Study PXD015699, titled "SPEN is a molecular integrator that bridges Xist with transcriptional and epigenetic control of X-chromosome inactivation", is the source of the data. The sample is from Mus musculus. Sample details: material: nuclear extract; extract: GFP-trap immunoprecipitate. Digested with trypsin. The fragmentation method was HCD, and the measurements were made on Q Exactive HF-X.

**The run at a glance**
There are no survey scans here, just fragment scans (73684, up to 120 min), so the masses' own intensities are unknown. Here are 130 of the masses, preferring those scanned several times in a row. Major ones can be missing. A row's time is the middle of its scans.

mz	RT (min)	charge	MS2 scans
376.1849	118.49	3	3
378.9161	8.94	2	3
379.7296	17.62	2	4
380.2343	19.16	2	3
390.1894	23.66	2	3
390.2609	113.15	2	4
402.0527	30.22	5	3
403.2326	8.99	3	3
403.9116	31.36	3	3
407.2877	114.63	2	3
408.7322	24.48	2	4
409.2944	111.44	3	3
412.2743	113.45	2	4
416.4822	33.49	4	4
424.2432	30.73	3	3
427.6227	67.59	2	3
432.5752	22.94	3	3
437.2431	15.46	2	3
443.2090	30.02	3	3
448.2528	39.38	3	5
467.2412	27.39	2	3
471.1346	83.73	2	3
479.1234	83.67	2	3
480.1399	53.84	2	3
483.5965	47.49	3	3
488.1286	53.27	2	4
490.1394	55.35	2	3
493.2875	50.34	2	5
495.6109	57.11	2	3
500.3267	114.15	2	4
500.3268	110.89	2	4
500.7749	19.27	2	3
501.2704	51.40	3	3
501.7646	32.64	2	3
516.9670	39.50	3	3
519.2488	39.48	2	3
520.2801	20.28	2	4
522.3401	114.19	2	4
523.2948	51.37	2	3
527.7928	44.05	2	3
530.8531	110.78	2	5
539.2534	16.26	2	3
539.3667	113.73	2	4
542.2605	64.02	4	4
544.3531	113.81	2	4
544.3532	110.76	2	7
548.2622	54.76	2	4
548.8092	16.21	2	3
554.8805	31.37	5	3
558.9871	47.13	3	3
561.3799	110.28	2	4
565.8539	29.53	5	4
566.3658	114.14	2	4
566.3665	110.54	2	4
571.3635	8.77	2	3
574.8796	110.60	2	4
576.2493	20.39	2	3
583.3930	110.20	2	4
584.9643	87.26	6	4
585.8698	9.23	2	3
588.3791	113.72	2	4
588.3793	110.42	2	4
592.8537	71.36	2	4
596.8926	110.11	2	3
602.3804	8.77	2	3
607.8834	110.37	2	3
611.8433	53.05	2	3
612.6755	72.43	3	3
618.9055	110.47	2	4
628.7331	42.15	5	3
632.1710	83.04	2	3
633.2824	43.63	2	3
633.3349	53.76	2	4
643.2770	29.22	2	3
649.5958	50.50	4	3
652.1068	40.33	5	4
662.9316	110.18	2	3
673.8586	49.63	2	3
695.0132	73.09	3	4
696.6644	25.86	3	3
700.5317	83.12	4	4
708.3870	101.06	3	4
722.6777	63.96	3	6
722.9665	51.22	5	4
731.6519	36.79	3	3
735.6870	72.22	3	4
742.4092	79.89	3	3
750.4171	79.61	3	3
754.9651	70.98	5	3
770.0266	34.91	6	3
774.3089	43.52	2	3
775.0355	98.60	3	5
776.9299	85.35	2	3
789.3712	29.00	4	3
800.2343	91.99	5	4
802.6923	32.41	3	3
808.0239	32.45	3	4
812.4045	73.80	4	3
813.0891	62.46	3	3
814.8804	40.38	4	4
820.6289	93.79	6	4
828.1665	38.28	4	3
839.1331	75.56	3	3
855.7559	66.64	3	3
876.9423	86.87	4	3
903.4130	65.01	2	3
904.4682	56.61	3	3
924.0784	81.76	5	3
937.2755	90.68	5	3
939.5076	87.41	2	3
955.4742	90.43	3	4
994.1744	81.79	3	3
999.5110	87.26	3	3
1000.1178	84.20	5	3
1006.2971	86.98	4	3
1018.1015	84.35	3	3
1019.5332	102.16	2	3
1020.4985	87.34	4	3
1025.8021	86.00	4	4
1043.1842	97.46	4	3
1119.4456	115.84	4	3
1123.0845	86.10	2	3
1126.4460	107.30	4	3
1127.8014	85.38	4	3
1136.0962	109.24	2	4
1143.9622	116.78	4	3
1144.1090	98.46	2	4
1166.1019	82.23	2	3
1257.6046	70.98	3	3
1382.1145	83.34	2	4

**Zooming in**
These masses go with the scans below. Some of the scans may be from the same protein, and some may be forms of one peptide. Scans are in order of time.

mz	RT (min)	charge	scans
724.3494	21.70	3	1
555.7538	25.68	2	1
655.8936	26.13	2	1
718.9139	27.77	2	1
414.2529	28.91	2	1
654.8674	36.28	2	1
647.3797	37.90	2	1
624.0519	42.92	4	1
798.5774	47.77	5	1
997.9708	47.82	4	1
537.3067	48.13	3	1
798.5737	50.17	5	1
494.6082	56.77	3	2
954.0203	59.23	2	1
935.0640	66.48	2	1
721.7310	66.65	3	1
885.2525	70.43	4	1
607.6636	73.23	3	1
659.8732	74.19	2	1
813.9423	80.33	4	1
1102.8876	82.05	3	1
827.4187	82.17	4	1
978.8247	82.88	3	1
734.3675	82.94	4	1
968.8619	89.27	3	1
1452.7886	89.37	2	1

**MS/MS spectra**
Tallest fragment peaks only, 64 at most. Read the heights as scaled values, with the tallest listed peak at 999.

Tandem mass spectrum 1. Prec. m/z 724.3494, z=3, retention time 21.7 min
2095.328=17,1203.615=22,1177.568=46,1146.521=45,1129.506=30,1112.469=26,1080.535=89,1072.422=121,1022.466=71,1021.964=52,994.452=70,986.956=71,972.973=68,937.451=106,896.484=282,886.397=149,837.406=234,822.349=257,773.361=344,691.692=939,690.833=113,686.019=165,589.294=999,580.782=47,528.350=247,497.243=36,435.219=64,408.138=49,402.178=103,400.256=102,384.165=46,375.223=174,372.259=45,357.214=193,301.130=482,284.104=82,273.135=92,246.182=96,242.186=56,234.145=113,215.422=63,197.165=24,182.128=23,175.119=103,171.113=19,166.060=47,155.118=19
Assigned peaks: 234.145: y_2 | 435.219: y_4 | 1080.535: y_10 | 589.294: y_11^2 | 822.349: y_15^2 | 886.397: y_16^2 | 1021.964: y_19^2 | 400.256: b_4 | 528.350: b_5 | 994.452: b_9 | 580.782: y_11-NH3^2 | 773.361: y_15-H3PO4^2 | 182.128: b_2-H2O | 896.484: b_9-H3PO4 | 372.259: a_4 | 691.692: prec-H3PO4^3 | 242.186: internal LK | 1022.466: y_19^2 iso1
Best match: KASLKPSDS(+79.97)PRSVSSENSSK
Est. probability: 0.70
Not ruled out: KASLKPS(+79.97)DSPRSVSSENSSK (prob. 0.15)
Localization is not certain.

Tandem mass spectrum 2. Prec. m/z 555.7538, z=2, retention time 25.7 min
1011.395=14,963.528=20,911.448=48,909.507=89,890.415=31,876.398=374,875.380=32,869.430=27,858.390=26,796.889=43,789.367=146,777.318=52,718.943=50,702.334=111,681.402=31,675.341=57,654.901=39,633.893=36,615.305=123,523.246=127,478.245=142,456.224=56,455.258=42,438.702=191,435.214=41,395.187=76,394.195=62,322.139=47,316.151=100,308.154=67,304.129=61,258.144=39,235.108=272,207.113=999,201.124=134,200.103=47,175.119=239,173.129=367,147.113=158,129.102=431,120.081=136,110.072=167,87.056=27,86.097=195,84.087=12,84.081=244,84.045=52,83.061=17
Assigned peaks: 175.119: y_1 | 478.245: y_4 | 615.305: y_5 | 308.154: y_5^2 | 702.334: y_6 | 789.367: y_7 | 395.187: y_7^2 | 876.398: y_8 | 438.702: y_8^2 | 235.108: b_2 | 322.139: b_3 | 858.390: y_8-H2O | 304.129: b_3-H2O | 207.113: a_2 | 173.129: internal SL-CO | 201.124: internal SL | 86.097: imm L/I | 110.072: imm H | 120.081: imm F
Best match: SFSSSHSLCR
Est. probability: 0.99

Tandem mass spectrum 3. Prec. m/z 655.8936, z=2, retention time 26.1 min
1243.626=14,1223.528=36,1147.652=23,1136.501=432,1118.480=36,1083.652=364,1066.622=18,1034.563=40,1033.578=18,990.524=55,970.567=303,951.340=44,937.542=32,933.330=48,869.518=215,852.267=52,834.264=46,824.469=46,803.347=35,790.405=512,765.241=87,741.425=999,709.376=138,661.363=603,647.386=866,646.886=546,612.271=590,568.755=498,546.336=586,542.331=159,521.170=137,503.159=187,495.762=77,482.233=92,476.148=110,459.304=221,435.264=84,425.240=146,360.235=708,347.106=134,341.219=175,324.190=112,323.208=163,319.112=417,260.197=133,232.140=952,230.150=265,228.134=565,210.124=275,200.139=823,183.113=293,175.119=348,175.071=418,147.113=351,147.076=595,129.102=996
Assigned peaks: 147.113: y_1 | 260.197: y_2 | 741.425: y_6 | 869.518: y_7 | 435.264: y_7^2 | 970.567: y_8 | 1083.652: y_9 | 542.331: y_9^2 | 228.134: b_2 | 341.219: b_3 | 129.102: y_1-H2O | 1066.622: y_9-NH3 | 210.124: b_2-H2O | 323.208: b_3-H2O | 324.190: b_3-NH3 | 425.240: b_4-NH3 | 1033.578: b_9-H2O | 1034.563: b_9-NH3 | 1147.652: b_10-NH3 | 200.139: a_2 | 646.886: prec-H2O^2 | 647.386: prec-NH3^2 | 482.233: internal PQQQ
Best match: QVLTKPQQQIK
Est. probability: 0.99

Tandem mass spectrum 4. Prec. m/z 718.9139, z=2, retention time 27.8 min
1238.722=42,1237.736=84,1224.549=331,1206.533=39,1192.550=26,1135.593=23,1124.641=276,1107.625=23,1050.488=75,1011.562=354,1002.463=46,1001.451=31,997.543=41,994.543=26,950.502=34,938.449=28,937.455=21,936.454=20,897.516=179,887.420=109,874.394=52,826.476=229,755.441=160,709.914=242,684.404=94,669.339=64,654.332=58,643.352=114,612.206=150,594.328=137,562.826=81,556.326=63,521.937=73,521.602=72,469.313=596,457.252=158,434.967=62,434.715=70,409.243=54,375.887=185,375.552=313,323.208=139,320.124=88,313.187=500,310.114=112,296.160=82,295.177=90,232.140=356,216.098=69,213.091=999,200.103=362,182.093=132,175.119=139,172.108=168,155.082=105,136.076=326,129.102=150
Assigned peaks: 469.313: y_4 | 684.404: y_6 | 755.441: y_7 | 826.476: y_8 | 897.516: y_9 | 1011.562: y_10 | 1124.641: y_11 | 562.826: y_11^2 | 1237.736: y_12 | 200.103: b_2 | 313.187: b_3 | 129.102: y_1-H2O | 1107.625: y_11-NH3 | 182.093: b_2-H2O | 295.177: b_3-H2O | 296.160: b_3-NH3 | 409.243: b_4-NH3 | 594.328: b_6-NH3 | 950.502: b_10-H2O | 172.108: a_2 | 709.914: prec-H2O^2 | 216.098: internal SQ | 323.208: internal PPK
Best match: QAIINAAASQPPKK
Est. probability: 0.99

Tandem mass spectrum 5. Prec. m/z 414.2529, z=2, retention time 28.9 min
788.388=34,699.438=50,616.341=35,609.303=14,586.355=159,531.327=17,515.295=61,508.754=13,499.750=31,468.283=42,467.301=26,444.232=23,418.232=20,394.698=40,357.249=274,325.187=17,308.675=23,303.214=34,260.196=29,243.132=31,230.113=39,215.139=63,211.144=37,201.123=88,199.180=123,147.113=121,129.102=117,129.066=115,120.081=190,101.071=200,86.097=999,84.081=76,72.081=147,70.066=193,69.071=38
Assigned peaks: 147.113: y_1 | 260.196: y_2 | 357.249: y_3 | 586.355: y_5 | 699.438: y_6 | 129.066: b_2 | 129.102: y_1-H2O | 467.301: y_4-H2O | 468.283: y_4-NH3 | 325.187: b_4-H2O | 101.071: a_2 | 211.144: internal PL | 215.139: internal IT | 230.113: internal TQ | 70.066: imm P | 84.081: imm K-NH3 | 86.097: imm L/I
Best match: GAITQPLK
Est. probability: 0.99

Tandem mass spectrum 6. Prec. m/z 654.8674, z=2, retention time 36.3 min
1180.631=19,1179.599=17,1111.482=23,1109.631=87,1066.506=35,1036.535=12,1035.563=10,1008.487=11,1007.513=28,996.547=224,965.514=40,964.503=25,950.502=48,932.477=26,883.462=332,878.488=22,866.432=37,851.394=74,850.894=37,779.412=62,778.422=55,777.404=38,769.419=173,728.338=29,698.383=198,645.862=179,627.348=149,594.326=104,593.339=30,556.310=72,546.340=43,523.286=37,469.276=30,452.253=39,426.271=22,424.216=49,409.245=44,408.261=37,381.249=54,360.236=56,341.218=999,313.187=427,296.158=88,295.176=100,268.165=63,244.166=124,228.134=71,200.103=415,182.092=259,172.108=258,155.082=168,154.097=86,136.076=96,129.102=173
Against scan 4, the neutral mass is about 128.09 Da lighter. Recurring here: that scan's b_2 and b_3. Shifted by that mass: that scan's y_4 to 341.218 (y_3 here), y_6 to 556.310 (y_5 here), y_7 to 627.348 (y_6 here), y_8 to 698.383 (y_7 here), y_9 to 769.419 (y_8 here).
Assigned peaks: 244.166: y_2 | 341.218: y_3 | 469.276: y_4 | 556.310: y_5 | 627.348: y_6 | 698.383: y_7 | 769.419: y_8 | 883.462: y_9 | 996.547: y_10 | 1109.631: y_11 | 200.103: b_2 | 313.187: b_3 | 426.271: b_4 | 129.102: y_1-H2O | 452.253: y_4-NH3 | 866.432: y_9-NH3 | 182.092: b_2-H2O | 295.176: b_3-H2O | 296.158: b_3-NH3 | 408.261: b_4-H2O | 409.245: b_4-NH3 | 523.286: b_5-NH3 | 593.339: b_6-H2O | 594.326: b_6-NH3 | 950.502: b_10-H2O | 172.108: a_2 | 645.862: prec-H2O^2 | 228.134: internal IN
Best match: QAIINAAASQPPK
Est. probability: 0.99

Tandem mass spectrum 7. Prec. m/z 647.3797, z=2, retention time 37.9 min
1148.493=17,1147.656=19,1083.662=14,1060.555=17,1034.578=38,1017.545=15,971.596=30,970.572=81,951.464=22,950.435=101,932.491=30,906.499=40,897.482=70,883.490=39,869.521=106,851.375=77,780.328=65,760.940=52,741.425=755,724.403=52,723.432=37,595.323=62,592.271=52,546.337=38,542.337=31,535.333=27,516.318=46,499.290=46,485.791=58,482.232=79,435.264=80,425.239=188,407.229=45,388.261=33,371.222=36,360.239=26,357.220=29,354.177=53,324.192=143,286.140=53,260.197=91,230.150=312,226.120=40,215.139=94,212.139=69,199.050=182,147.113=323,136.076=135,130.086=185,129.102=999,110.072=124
Relative to scan 3, this peptide measures about 17.03 Da lighter. The peaks in common include scan 3's y_1, y_2, y_6, y_7, y_7^2, y_8, y_9 and y_9^2. Shifted by that mass: that scan's b_3 to 324.192.
Assigned peaks: 147.113: y_1 | 260.197: y_2 | 388.261: y_3 | 516.318: y_4 | 741.425: y_6 | 371.222: y_6^2 | 869.521: y_7 | 435.264: y_7^2 | 970.572: y_8 | 485.791: y_8^2 | 1083.662: y_9 | 542.337: y_9^2 | 324.192: b_3 | 425.239: b_4 | 906.499: b_8 | 1034.578: b_9 | 1147.656: b_10 | 129.102: y_1-H2O | 130.086: y_1-NH3 | 499.290: y_4-NH3 | 724.403: y_6-NH3 | 407.229: b_4-H2O | 535.333: b_5-H2O | 1017.545: b_9-NH3 | 212.139: internal TK-H2O | 215.139: internal LT | 226.120: internal PQ | 230.150: internal TK | 354.177: internal PQQ | 595.323: internal PQQQI
Best match: (-17.03)-QVLTKPQQQIK
Est. probability: 0.99

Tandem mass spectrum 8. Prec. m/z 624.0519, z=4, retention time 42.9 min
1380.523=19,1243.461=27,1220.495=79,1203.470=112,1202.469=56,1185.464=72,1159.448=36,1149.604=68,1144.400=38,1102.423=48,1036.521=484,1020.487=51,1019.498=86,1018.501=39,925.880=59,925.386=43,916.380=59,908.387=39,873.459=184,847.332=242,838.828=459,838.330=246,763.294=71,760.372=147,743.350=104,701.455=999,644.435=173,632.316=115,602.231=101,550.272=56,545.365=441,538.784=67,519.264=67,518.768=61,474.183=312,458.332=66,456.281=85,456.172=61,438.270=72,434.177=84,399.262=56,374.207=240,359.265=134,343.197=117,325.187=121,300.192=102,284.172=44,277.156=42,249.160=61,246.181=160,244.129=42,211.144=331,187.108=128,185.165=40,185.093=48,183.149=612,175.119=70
Assigned peaks: 246.181: y_2 | 359.265: y_3 | 458.332: y_4 | 545.365: y_5 | 644.435: y_6 | 701.455: y_7 | 550.272: b_5 | 1220.495: b_11 | 847.332: b_16^2 | 925.386: b_18^2 | 434.177: b_4-NH3 | 763.294: b_7-NH3 | 1102.423: b_10-NH3 | 1203.470: b_11-NH3 | 602.231: b_11-NH3^2 | 838.330: b_16-H2O^2 | 838.828: b_16-NH3^2 | 916.380: b_18-H2O^2 | 185.093: internal PS | 187.108: internal VS | 244.129: internal GVS | 300.192: internal SVI | 343.197: internal VGVS | 399.262: internal VSVI | 474.183: internal PSSSD | 925.880: b_18^2 iso1
Best match: QNAHVDDDSHTPSSSDVGVSVIVK
Est. probability: 0.90

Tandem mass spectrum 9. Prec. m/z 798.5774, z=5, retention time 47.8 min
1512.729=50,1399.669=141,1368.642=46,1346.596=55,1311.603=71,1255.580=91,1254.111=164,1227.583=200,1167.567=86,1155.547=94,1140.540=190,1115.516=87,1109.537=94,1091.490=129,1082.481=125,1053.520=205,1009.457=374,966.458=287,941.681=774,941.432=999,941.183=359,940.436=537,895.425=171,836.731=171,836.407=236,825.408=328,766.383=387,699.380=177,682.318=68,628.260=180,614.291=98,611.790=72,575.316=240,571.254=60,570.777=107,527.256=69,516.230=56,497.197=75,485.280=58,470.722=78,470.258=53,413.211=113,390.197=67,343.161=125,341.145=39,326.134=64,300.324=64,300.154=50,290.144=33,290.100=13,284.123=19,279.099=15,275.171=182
Assigned peaks: 275.171: y_3 | 390.197: y_4 | 575.316: y_6 | 825.408: y_8 | 413.211: y_8^2 | 940.436: y_9 | 470.722: y_9^2 | 1053.520: y_10 | 1140.540: y_11 | 570.777: y_11^2 | 1227.583: y_12 | 614.291: y_12^2 | 1399.669: y_14 | 1254.111: y_25^2 | 836.407: y_25^3 | 343.161: b_3 | 326.134: b_3-NH3 | 628.260: b_6-H2O | 290.100: internal DSS
Best match: NIDSSEGVEKDGHNPTGNGLHNGFLTASSLDSYGKDGAK
Est. probability: 0.90

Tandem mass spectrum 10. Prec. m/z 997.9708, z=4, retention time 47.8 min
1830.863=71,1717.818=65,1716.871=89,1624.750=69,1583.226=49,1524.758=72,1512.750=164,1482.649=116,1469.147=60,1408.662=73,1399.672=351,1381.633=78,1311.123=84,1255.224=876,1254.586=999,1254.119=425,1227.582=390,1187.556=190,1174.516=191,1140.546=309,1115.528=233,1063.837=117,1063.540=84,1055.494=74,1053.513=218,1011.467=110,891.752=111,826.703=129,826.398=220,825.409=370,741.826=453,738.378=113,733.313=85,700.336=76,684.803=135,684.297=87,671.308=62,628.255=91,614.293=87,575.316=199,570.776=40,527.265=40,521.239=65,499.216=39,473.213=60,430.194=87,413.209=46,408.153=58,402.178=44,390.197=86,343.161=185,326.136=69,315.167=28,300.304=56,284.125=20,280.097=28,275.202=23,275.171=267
Same neutral mass as scan 9, in a different charge state and at about the same time. Shared peaks include scan 9's y_8^2, y_10, y_11, y_11^2, y_12, y_12^2, y_14 and y_25^2.
Assigned peaks: 275.171: y_3 | 390.197: y_4 | 575.316: y_6 | 738.378: y_7 | 825.409: y_8 | 413.209: y_8^2 | 1053.513: y_10 | 527.265: y_10^2 | 1140.546: y_11 | 570.776: y_11^2 | 1227.582: y_12 | 614.293: y_12^2 | 1399.672: y_14 | 700.336: y_14^2 | 1512.750: y_15 | 1716.871: y_17 | 1830.863: y_18 | 1254.119: y_25^2 | 1311.123: y_26^2 | 1254.586: y_37^3 | 343.161: b_3 | 430.194: b_4 | 1174.516: b_11 | 684.803: b_13^2 | 1482.649: b_14 | 741.826: b_14^2 | 1011.467: b_20^2 | 1381.633: b_27^2 | 1055.494: b_31^3 | 326.136: b_3-NH3 | 499.216: b_5-H2O | 628.255: b_6-H2O | 521.239: b_10-H2O^2 | 733.313: b_14-NH3^2 | 315.167: a_3
Best match: NIDSSEGVEKDGHNPTGNGLHNGFLTASSLDSYGKDGAK
Est. probability: 0.99

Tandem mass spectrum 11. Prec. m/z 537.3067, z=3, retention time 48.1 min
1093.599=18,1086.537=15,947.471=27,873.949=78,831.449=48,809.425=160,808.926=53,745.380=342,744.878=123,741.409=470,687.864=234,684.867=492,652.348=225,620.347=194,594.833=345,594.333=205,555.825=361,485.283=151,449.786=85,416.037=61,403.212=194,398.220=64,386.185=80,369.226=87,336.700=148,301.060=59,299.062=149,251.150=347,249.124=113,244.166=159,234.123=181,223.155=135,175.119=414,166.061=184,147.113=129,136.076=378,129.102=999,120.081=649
Assigned peaks: 175.119: y_1 | 369.226: y_3 | 336.700: y_5^2 | 555.825: y_9^2 | 620.347: y_10^2 | 684.867: y_11^2 | 741.409: y_12^2 | 120.081: imm F
Best match: KLEEPVLEFRPPR
Est. probability: 0.99

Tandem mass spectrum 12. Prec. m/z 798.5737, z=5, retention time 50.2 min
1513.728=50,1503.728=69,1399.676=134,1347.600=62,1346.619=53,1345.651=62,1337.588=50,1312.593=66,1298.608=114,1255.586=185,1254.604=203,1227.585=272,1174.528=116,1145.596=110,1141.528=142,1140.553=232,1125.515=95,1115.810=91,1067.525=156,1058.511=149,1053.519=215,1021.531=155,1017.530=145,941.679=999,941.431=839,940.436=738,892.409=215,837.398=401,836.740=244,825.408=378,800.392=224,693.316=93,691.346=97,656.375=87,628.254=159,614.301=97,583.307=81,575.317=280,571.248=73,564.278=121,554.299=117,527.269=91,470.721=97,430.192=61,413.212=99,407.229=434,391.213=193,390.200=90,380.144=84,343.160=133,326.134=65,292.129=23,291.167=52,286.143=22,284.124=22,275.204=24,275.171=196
The same precursor as scan 9, but 2 min later. Recurring here: that scan's y_8^2, y_9, y_9^2, y_10, y_11, y_12, y_12^2 and y_14.
Assigned peaks: 275.171: y_3 | 390.200: y_4 | 575.317: y_6 | 825.408: y_8 | 413.212: y_8^2 | 940.436: y_9 | 470.721: y_9^2 | 1053.519: y_10 | 527.269: y_10^2 | 1140.553: y_11 | 1227.585: y_12 | 614.301: y_12^2 | 1298.608: y_13 | 1399.676: y_14 | 1254.604: y_37^3 | 343.160: b_3 | 430.192: b_4 | 1174.528: b_11 | 691.346: y_14-H2O^2 | 326.134: b_3-NH3 | 628.254: b_6-H2O | 1337.588: b_26-NH3^2
Best match: NIDSSEGVEKDGHNPTGNGLHNGFLTASSLDSYGKDGAK
Est. probability: 0.90

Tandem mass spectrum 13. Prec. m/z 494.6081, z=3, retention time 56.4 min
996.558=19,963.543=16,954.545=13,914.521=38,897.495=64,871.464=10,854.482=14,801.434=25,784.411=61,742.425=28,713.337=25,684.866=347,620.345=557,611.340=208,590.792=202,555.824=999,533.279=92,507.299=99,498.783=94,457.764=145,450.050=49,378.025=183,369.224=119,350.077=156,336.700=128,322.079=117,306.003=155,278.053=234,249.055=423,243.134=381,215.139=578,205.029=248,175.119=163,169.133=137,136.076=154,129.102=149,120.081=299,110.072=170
Compared with scan 11, the neutral mass is about 128.10 Da lighter. The peaks in common include that scan's y_1, y_3, y_5^2, y_9^2, y_10^2 and y_11^2.
Assigned peaks: 175.119: y_1 | 369.224: y_3 | 336.700: y_5^2 | 801.434: y_6 | 914.521: y_7 | 457.764: y_7^2 | 507.299: y_8^2 | 555.824: y_9^2 | 620.345: y_10^2 | 684.866: y_11^2 | 243.134: b_2 | 784.411: y_6-NH3 | 897.495: y_7-NH3 | 996.558: y_8-NH3 | 498.783: y_8-NH3^2 | 611.340: y_10-H2O^2 | 215.139: a_2 | 742.425: internal PVLEFR | 120.081: imm F
Best match: LEEPVLEFRPPR
Est. probability: 0.99

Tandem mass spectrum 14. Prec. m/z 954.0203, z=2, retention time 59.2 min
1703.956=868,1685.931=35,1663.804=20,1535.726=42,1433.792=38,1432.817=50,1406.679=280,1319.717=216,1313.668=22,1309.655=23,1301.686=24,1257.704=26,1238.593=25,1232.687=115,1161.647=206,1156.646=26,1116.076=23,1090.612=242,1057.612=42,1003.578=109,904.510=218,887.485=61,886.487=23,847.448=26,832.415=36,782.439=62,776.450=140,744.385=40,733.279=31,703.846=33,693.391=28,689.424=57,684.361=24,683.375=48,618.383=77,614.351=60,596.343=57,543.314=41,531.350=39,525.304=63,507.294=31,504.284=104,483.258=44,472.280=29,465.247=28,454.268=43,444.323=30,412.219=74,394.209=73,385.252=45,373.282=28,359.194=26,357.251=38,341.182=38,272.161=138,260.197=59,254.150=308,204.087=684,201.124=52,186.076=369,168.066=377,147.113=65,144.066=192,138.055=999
Assigned peaks: 147.113: y_1 | 260.197: y_2 | 373.282: y_3 | 444.323: y_4 | 531.350: y_5 | 618.383: y_6 | 689.424: y_7 | 776.450: y_8 | 904.510: y_9 | 1003.578: y_10 | 1090.612: y_11 | 1161.647: y_12 | 1232.687: y_13 | 1319.717: y_14 | 272.161: b_3 | 472.280: b_5 | 543.314: b_6 | 614.351: b_7 | 887.485: y_9-NH3 | 254.150: b_3-H2O | 454.268: b_5-H2O | 525.304: b_6-H2O | 596.343: b_7-H2O | 683.375: b_8-H2O | 782.439: b_9-H2O | 1313.668: b_15-H2O | 138.055: HexNAc fragment oxonium | 144.066: HexNAc fragment oxonium | 168.066: HexNAc-2H2O oxonium | 186.076: HexNAc-H2O oxonium | 204.087: HexNAc oxonium | 1703.956: Y0 | 201.124: internal TV | 359.194: internal SSAI
Best match: ATVISAASVQSASSAIIK, carrying O-linked sugar of composition HexNAc1 (+203.079 Da) at an undetermined site
Est. probability: 0.90

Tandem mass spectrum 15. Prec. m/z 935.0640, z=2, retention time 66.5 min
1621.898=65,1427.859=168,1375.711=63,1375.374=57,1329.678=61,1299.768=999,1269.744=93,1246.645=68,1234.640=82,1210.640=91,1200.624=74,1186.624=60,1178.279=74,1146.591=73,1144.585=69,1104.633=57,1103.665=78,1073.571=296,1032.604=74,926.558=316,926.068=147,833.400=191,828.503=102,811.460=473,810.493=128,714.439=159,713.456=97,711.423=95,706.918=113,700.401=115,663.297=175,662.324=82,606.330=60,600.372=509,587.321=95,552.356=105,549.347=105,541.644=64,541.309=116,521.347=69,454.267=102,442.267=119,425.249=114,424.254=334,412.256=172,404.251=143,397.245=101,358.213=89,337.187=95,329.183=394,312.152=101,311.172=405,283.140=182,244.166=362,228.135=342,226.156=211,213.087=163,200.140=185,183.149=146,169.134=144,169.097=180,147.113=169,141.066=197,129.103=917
Assigned peaks: 147.113: y_1 | 404.251: y_4 | 600.372: y_6 | 713.456: y_7 | 1032.604: y_10 | 1299.768: y_13 | 1427.859: y_14 | 714.439: y_14^2 | 228.135: b_2 | 329.183: b_3 | 442.267: b_4 | 129.103: y_1-H2O | 311.172: b_3-H2O | 312.152: b_3-NH3 | 424.254: b_4-H2O | 552.356: b_5-H2O | 200.140: a_2 | 926.068: prec-H2O^2 | 926.558: prec-NH3^2 | 226.156: internal KP | 358.213: internal FLP | 397.245: internal LPVS | 454.267: internal PVSAV | 587.321: internal PVATAF
Best match: QVTIKPVATAFLPVSAVK
Est. probability: 0.99

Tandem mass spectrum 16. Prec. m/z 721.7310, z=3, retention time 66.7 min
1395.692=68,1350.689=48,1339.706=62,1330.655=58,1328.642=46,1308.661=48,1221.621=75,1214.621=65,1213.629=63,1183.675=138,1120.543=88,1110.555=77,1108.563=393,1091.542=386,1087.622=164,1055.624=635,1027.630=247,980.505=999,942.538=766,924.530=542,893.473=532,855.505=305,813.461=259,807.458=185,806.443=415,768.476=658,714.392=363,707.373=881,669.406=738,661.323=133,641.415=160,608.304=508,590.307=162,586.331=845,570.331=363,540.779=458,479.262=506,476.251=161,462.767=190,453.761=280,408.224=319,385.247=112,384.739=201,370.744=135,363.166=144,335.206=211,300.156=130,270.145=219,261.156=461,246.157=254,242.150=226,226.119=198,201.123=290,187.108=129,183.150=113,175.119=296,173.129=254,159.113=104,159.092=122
Assigned peaks: 261.156: y_2 | 408.224: y_3 | 479.262: y_4 | 608.304: y_5 | 707.373: y_6 | 806.443: y_7 | 893.473: y_8 | 980.505: y_9 | 1108.563: y_10 | 187.108: b_2 | 570.331: b_5 | 669.406: b_6 | 335.206: b_6^2 | 768.476: b_7 | 384.739: b_7^2 | 855.505: b_8 | 942.538: b_9 | 1055.624: b_10 | 1183.675: b_11 | 1091.542: y_10-NH3 | 924.530: b_9-H2O | 462.767: b_9-H2O^2 | 159.113: a_2 | 1027.630: a_10 | 173.129: internal SL-CO | 201.123: internal SL | 242.150: internal LQ | 300.156: internal VEA
Best match: VSRVQVVSSLQSSVVEAFNK
Est. probability: 0.99

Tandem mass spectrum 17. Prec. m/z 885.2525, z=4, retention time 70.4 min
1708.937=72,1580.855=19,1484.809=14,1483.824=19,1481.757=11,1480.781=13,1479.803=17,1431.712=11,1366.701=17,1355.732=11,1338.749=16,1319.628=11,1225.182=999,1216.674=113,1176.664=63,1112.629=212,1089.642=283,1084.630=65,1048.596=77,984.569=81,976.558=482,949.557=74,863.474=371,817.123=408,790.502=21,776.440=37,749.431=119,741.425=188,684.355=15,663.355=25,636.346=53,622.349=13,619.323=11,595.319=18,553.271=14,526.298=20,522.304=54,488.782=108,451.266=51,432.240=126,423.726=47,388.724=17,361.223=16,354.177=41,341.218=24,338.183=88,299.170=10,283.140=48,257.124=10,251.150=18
Assigned peaks: 741.425: y_6 | 984.569: y_17^2 | 1048.596: y_18^2 | 1112.629: y_20^2 | 1176.664: y_21^2 | 1225.182: y_22^2 | 817.123: y_22^3 | 338.183: b_3 | 451.266: b_4 | 522.304: b_5 | 636.346: b_6 | 749.431: b_7 | 863.474: b_8 | 432.240: b_8^2 | 976.558: b_9 | 488.782: b_9^2 | 1089.642: b_10 | 1216.674: y_22-NH3^2 | 619.323: b_6-NH3 | 423.726: b_8-NH3^2 | 251.150: internal HL | 257.124: internal QQ | 283.140: internal PQG | 299.170: internal LAN | 341.218: internal LNL | 354.177: internal PQQ | 553.271: internal PQGAQA | 595.319: internal PQQQI
Best match: TVHLANLNLLPQGAQATSELRQVLTKPQQQIK
Est. probability: 0.90

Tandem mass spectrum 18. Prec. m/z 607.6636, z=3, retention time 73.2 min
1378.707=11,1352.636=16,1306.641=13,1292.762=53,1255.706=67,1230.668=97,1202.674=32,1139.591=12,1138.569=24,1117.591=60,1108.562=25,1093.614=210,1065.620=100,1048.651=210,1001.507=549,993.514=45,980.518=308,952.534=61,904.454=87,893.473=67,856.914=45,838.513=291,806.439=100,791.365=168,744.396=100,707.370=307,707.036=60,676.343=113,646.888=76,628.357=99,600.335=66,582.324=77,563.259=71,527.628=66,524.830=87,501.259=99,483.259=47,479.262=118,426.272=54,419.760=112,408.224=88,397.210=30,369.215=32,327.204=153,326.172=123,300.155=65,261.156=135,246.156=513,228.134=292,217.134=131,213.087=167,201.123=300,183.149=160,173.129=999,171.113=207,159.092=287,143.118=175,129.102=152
Compared with scan 16, this peptide measures about 342.20 Da lighter. Recurring here: that scan's y_2, y_3, y_4, y_6, y_7, y_8 and y_10. Moved by the same mass: that scan's b_5 to 228.134 (b_2 here), b_6 to 327.204 (b_3 here), b_7 to 426.272 (b_4 here), b_9 to 600.335 (b_6 here).
Assigned peaks: 261.156: y_2 | 408.224: y_3 | 479.262: y_4 | 707.370: y_6 | 806.439: y_7 | 893.473: y_8 | 1108.562: y_10 | 228.134: b_2 | 327.204: b_3 | 426.272: b_4 | 600.335: b_6 | 129.102: y_1-H2O | 582.324: b_6-H2O | 300.155: internal VEA
Best match: VQVVSSLQSSVVEAFNK
Est. probability: 0.99
Likely interfering peptide: SIIGSPGRPFPALHPLDIMADAR (4+), giving 201.123: b_2 | 246.156: y_2 | 563.259: y_5 | 676.343: y_6 | 904.454: y_8 | 1001.507: y_9 | 1138.569: y_10

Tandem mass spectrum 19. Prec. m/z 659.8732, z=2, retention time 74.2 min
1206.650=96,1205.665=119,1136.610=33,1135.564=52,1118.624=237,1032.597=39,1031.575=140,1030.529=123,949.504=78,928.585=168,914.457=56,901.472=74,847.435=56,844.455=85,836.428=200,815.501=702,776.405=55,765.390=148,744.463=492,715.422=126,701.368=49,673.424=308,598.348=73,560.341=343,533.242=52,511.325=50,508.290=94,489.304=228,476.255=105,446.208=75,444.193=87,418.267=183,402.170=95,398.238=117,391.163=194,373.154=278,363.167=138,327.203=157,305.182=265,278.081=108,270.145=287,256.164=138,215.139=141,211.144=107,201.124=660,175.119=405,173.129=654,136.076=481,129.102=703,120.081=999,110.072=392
Assigned peaks: 305.182: y_3 | 418.267: y_4 | 489.304: y_5 | 560.341: y_6 | 673.424: y_7 | 744.463: y_8 | 815.501: y_9 | 928.585: y_10 | 1118.624: y_12 | 1205.665: y_13 | 201.124: b_2 | 391.163: b_4 | 129.102: y_1-H2O | 270.145: b_3-H2O | 373.154: b_4-H2O | 173.129: a_2 | 363.167: a_4 | 256.164: internal IAA | 278.081: internal SSC | 327.203: internal AAIA
Best match: LSSCIAAIAALSAK
Est. probability: 0.99

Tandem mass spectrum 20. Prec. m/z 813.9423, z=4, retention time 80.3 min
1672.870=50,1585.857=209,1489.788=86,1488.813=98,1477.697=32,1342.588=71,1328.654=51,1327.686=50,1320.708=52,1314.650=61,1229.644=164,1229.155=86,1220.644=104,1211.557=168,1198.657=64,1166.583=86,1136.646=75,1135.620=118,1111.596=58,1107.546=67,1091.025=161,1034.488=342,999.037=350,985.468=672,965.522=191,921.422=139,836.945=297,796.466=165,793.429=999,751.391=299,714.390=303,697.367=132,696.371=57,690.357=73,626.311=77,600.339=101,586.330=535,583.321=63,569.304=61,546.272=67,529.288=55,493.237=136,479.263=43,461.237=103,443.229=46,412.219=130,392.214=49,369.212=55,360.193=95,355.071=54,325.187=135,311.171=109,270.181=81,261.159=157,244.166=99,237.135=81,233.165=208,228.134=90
Assigned peaks: 751.391: y_6 | 965.522: y_8 | 1135.620: y_10 | 1320.708: y_12 | 696.371: y_13^2 | 1488.813: y_14 | 1585.857: y_15 | 793.429: y_15^2 | 529.288: y_15^3 | 1672.870: y_16 | 836.945: y_16^2 | 999.037: y_19^2 | 1229.155: y_23^2 | 600.339: b_6 | 796.466: b_8 | 1220.644: y_23-NH3^2 | 369.212: b_4-H2O | 311.171: internal VNP | 325.187: internal PNL | 360.193: internal PVY | 412.219: internal PNLS | 443.229: internal TLPM | 461.237: internal PVYT
Best match: VLSSVNPVPVYTPNLSPPANAGITLPMRGYK
Est. probability: 0.90

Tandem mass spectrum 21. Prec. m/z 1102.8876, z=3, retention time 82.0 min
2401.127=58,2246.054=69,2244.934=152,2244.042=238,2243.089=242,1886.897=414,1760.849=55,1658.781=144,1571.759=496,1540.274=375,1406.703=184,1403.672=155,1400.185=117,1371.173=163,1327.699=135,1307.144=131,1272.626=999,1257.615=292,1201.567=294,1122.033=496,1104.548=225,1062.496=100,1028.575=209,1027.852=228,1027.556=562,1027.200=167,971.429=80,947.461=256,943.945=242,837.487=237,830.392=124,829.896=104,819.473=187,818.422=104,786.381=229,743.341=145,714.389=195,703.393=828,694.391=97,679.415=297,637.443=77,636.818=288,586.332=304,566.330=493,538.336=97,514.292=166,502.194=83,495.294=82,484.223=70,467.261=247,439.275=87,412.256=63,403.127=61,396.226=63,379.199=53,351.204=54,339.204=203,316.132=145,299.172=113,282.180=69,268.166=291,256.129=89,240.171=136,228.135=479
Assigned peaks: 703.393: y_6 | 818.422: y_7 | 947.461: y_8 | 1062.496: y_9 | 1272.626: y_11 | 636.818: y_11^2 | 1403.672: y_12 | 1571.759: y_14 | 786.381: y_14^2 | 1658.781: y_15 | 829.896: y_15^2 | 1886.897: y_17 | 943.945: y_17^2 | 1122.033: y_21^2 | 2401.127: y_23 | 1257.615: y_24^2 | 1307.144: y_25^2 | 1371.173: y_27^2 | 1406.703: y_28^2 | 1540.274: y_31^2 | 228.135: b_2 | 495.294: b_5 | 566.330: b_6 | 694.391: b_8 | 538.336: a_6 | 256.129: internal SAP | 268.166: internal PGI | 299.172: internal GIAG | 316.132: internal PMS | 339.204: internal PGIA | 396.226: internal QPGI | 467.261: internal PGIAGA | 484.223: internal PMSPA | 830.392: y_15^2 iso1
Best match: VQPGIAGAVISAPASTPMSPAMPLDEDPSKLCR
Est. probability: 0.99

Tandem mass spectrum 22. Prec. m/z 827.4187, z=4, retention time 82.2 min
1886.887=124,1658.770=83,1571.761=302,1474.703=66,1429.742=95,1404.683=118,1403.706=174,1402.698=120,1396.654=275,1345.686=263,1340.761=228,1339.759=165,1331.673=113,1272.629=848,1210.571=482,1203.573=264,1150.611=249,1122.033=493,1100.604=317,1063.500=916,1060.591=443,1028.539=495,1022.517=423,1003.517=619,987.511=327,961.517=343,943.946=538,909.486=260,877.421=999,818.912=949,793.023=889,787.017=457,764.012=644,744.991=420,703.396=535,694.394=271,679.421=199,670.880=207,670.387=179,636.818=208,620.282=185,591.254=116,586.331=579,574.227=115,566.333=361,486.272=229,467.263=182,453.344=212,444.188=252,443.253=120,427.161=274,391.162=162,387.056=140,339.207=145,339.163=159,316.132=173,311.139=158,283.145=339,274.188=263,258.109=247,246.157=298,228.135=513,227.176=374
Same neutral mass as scan 21, in a different charge state and at about the same time. Recurring here: that scan's b_8, y_6, y_11, y_11^2, y_14, y_17, y_17^2 and y_21^2.
Assigned peaks: 703.396: y_6 | 1272.629: y_11 | 636.818: y_11^2 | 1474.703: y_13 | 1571.761: y_14 | 1886.887: y_17 | 943.946: y_17^2 | 1122.033: y_21^2 | 228.135: b_2 | 566.333: b_6 | 694.394: b_8 | 316.132: internal PMS | 467.263: internal PGIAGA
Best match: VQPGIAGAVISAPASTPMSPAMPLDEDPSKLCR
Est. probability: 0.90

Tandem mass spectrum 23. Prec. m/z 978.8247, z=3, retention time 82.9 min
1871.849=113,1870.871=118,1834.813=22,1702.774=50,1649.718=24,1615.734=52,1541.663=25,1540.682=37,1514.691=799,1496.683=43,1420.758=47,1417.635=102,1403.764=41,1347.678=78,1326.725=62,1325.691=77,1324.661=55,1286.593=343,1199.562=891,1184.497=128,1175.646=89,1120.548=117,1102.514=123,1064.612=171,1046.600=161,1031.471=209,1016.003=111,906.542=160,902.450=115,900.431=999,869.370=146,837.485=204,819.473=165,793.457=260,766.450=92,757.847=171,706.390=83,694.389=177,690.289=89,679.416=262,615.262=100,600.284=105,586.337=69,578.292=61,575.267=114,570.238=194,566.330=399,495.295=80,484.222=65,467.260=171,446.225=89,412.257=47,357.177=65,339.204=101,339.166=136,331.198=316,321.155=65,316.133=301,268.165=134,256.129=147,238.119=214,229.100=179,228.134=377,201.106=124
Compared with scan 21, this peptide measures about 372.19 Da lighter. The peaks in common include that scan's b_2, b_5, b_6 and b_8. Shifted by that mass: that scan's y_6 to 331.198 (y_3 here), y_7 to 446.225 (y_4 here), y_8 to 575.267 (y_5 here), y_11 to 900.431 (y_8 here), y_12 to 1031.471 (y_9 here).
Assigned peaks: 331.198: y_3 | 446.225: y_4 | 575.267: y_5 | 690.289: y_6 | 900.431: y_8 | 1031.471: y_9 | 1102.514: y_10 | 1199.562: y_11 | 600.284: y_11^2 | 1286.593: y_12 | 1417.635: y_13 | 1514.691: y_14 | 757.847: y_14^2 | 1615.734: y_15 | 1702.774: y_16 | 1870.871: y_18 | 228.134: b_2 | 495.295: b_5 | 566.330: b_6 | 694.389: b_8 | 793.457: b_9 | 906.542: b_10 | 1064.612: b_12 | 1496.683: y_14-H2O | 1046.600: b_12-H2O | 1403.764: b_16-NH3 | 201.106: internal PM-CO | 229.100: internal PM | 238.119: internal SAP-H2O | 256.129: internal SAP | 268.165: internal PGI | 316.133: internal PMS | 339.204: internal PGIA | 357.177: internal PAST | 467.260: internal PGIAGA | 484.222: internal PMSPA | 570.238: internal PLDED | 615.262: internal PMSPAM
Best match: VQPGIAGAVISAPASTPMSPAMPLDEDPSK
Est. probability: 0.99

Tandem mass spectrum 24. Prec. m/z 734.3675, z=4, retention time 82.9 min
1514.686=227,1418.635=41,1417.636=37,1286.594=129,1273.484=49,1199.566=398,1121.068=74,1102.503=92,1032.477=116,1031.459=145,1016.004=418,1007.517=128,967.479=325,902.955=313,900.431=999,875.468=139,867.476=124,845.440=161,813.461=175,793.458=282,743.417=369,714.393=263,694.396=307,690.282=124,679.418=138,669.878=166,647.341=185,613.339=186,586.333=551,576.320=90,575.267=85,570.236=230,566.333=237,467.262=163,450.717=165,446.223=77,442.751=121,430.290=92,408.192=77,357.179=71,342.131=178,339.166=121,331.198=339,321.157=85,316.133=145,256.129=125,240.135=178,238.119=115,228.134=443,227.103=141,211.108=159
The same neutral mass as scan 23, in a different charge state and at about the same time. The peaks in common include scan 23's y_5, y_8, y_9, y_10, y_11, y_12, y_13 and y_14.
Assigned peaks: 331.198: y_3 | 446.223: y_4 | 575.267: y_5 | 900.431: y_8 | 450.717: y_8^2 | 1031.459: y_9 | 1102.503: y_10 | 1199.566: y_11 | 1286.594: y_12 | 1417.636: y_13 | 1514.686: y_14 | 228.134: b_2 | 566.333: b_6 | 694.396: b_8 | 793.458: b_9 | 211.108: b_2-NH3 | 238.119: internal SAP-H2O | 240.135: internal APA | 256.129: internal SAP | 316.133: internal PMS | 342.131: internal EDP | 357.179: internal PAST | 467.262: internal PGIAGA | 1418.635: y_13 iso1
Best match: VQPGIAGAVISAPASTPMSPAMPLDEDPSK
Est. probability: 0.99

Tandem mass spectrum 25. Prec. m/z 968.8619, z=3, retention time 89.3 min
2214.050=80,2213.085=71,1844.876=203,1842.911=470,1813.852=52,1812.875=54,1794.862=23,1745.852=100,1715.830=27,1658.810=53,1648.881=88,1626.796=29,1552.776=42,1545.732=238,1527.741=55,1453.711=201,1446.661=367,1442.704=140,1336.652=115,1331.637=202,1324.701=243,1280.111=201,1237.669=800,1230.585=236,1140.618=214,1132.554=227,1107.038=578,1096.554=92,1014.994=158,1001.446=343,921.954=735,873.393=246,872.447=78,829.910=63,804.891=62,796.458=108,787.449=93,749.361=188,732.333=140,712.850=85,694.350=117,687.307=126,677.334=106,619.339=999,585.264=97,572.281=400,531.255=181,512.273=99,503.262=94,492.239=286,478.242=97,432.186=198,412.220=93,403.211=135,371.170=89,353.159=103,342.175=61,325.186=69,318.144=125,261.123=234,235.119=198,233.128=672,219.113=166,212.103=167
Against scan 20, this peptide measures about 348.18 Da lighter. Shared peaks include that scan's b_8. Shifted by that mass, divided by the ion's charge: that scan's y_6 to 403.211 (y_3 here), y_10 to 787.449 (y_7 here), y_14 to 1140.618 (y_11 here), y_15 to 1237.669 (y_12 here), y_15^2 to 619.339 (y_12^2 here).
Assigned peaks: 403.211: y_3 | 787.449: y_7 | 1140.618: y_11 | 1237.669: y_12 | 619.339: y_12^2 | 1324.701: y_13 | 1648.881: y_16 | 796.458: b_8 | 325.186: internal PNL | 412.220: internal PNLS
Best match: VLSSVNPVPVYTPNLSPPANAGITLPMR
Est. probability: 0.90
Likely interfering peptide: AFPYGNVAFPHLTSSAPSWPSLVDTTKQWDYYAR (4+), giving 219.113: b_2 | 572.281: y_4 | 687.307: y_5 | 749.361: b_7 | 873.393: y_6 | 1001.446: y_7 | 1230.585: y_9 | 1331.637: y_10 | 1446.661: y_11 | 1545.732: y_12 | 1658.810: y_13 | 1745.852: y_14

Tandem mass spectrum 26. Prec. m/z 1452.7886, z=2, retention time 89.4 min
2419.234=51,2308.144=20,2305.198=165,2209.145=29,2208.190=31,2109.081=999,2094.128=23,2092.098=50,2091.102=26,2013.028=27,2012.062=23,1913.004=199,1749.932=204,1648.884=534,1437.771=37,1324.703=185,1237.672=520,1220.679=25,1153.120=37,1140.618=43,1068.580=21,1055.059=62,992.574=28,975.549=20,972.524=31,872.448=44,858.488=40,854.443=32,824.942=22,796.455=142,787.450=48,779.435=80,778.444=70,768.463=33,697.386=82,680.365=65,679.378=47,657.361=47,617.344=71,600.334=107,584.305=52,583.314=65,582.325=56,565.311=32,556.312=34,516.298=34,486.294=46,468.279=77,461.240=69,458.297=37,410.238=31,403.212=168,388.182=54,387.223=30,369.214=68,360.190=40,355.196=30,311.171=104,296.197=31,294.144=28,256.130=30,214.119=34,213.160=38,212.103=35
Same neutral mass as scan 25, at another charge and at about the same time. Shared peaks include scan 25's b_8, y_3, y_7, y_11, y_12, y_13 and y_16.
Assigned peaks: 403.212: y_3 | 516.298: y_4 | 617.344: y_5 | 787.450: y_7 | 858.488: y_8 | 972.524: y_9 | 1140.618: y_11 | 1237.672: y_12 | 1324.703: y_13 | 1648.884: y_16 | 824.942: y_16^2 | 1749.932: y_17 | 1913.004: y_18 | 2012.062: y_19 | 1055.059: y_20^2 | 2208.190: y_21 | 1153.120: y_22^2 | 213.160: b_2 | 387.223: b_4 | 486.294: b_5 | 600.334: b_6 | 697.386: b_7 | 796.455: b_8 | 992.574: b_10 | 2091.102: y_20-H2O | 2092.098: y_20-NH3 | 369.214: b_4-H2O | 468.279: b_5-H2O | 582.325: b_6-H2O | 583.314: b_6-NH3 | 679.378: b_7-H2O | 680.365: b_7-NH3 | 778.444: b_8-H2O | 779.435: b_8-NH3 | 975.549: b_10-NH3 | 458.297: a_5 | 768.463: a_8 | 212.103: internal NP | 214.119: internal VN | 296.197: internal VPV | 311.171: internal VNP | 360.190: internal PVY | 388.182: internal SSVN | 410.238: internal VNPV | 461.240: internal PVYT | 556.312: internal PVPVY | 657.361: internal PVPVYT
Best match: VLSSVNPVPVYTPNLSPPANAGITLPMR
Est. probability: 0.99

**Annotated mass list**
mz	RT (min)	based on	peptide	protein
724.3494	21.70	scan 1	KASLKPSDS(+79.97)PRSVSSENSSK (site uncertain)	Znf532
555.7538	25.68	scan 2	SFSSSHSLCR	Znf532
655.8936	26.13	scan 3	QVLTKPQQQIK	Znf532
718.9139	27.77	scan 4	QAIINAAASQPPKK	Znf532
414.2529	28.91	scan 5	GAITQPLK	Znf532
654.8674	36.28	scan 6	QAIINAAASQPPK	Znf532
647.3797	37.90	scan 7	(-17.03)-QVLTKPQQQIK	Znf532
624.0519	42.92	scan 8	QNAHVDDDSHTPSSSDVGVSVIVK	Znf532
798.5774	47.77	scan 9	NIDSSEGVEKDGHNPTGNGLHNGFLTASSLDSYGKDGAK	Znf532
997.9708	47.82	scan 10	NIDSSEGVEKDGHNPTGNGLHNGFLTASSLDSYGKDGAK	Znf532
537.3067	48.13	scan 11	KLEEPVLEFRPPR	Znf532
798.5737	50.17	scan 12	NIDSSEGVEKDGHNPTGNGLHNGFLTASSLDSYGKDGAK	Znf532
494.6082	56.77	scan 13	LEEPVLEFRPPR	Znf532
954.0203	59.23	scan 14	ATVISAASVQSASSAIIK, carrying O-linked sugar of composition HexNAc1 (+203.079 Da) at an undetermined site	Znf532
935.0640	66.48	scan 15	QVTIKPVATAFLPVSAVK	Znf532
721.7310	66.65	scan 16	VSRVQVVSSLQSSVVEAFNK	Znf532
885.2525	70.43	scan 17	TVHLANLNLLPQGAQATSELRQVLTKPQQQIK	Znf532
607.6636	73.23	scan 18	VQVVSSLQSSVVEAFNK	Znf532
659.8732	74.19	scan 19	LSSCIAAIAALSAK	Znf532
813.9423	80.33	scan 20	VLSSVNPVPVYTPNLSPPANAGITLPMRGYK	Znf532
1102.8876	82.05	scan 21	VQPGIAGAVISAPASTPMSPAMPLDEDPSKLCR	Znf532
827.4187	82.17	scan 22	VQPGIAGAVISAPASTPMSPAMPLDEDPSKLCR	Znf532
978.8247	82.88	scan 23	VQPGIAGAVISAPASTPMSPAMPLDEDPSK	Znf532
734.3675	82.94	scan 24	VQPGIAGAVISAPASTPMSPAMPLDEDPSK	Znf532
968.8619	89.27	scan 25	VLSSVNPVPVYTPNLSPPANAGITLPMR	Znf532
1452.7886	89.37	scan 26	VLSSVNPVPVYTPNLSPPANAGITLPMR	Znf532

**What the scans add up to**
- Scans 1, 2, 3, 4, 5, 6, 7, 8, 9, 10, 11, 12, 13, 14, 15, 16, 17, 18, 19, 20, 21, 22, 23, 24, 25 and 26: 20 peptides of Zinc finger protein 532 (Znf532, Q6NXK2). These scans cover residues 43-66, 70-108, 266-279, 325-344, 441-458, 477-494, 520-616, 716-748, 792-801 and 879-899 of its 1036 residues.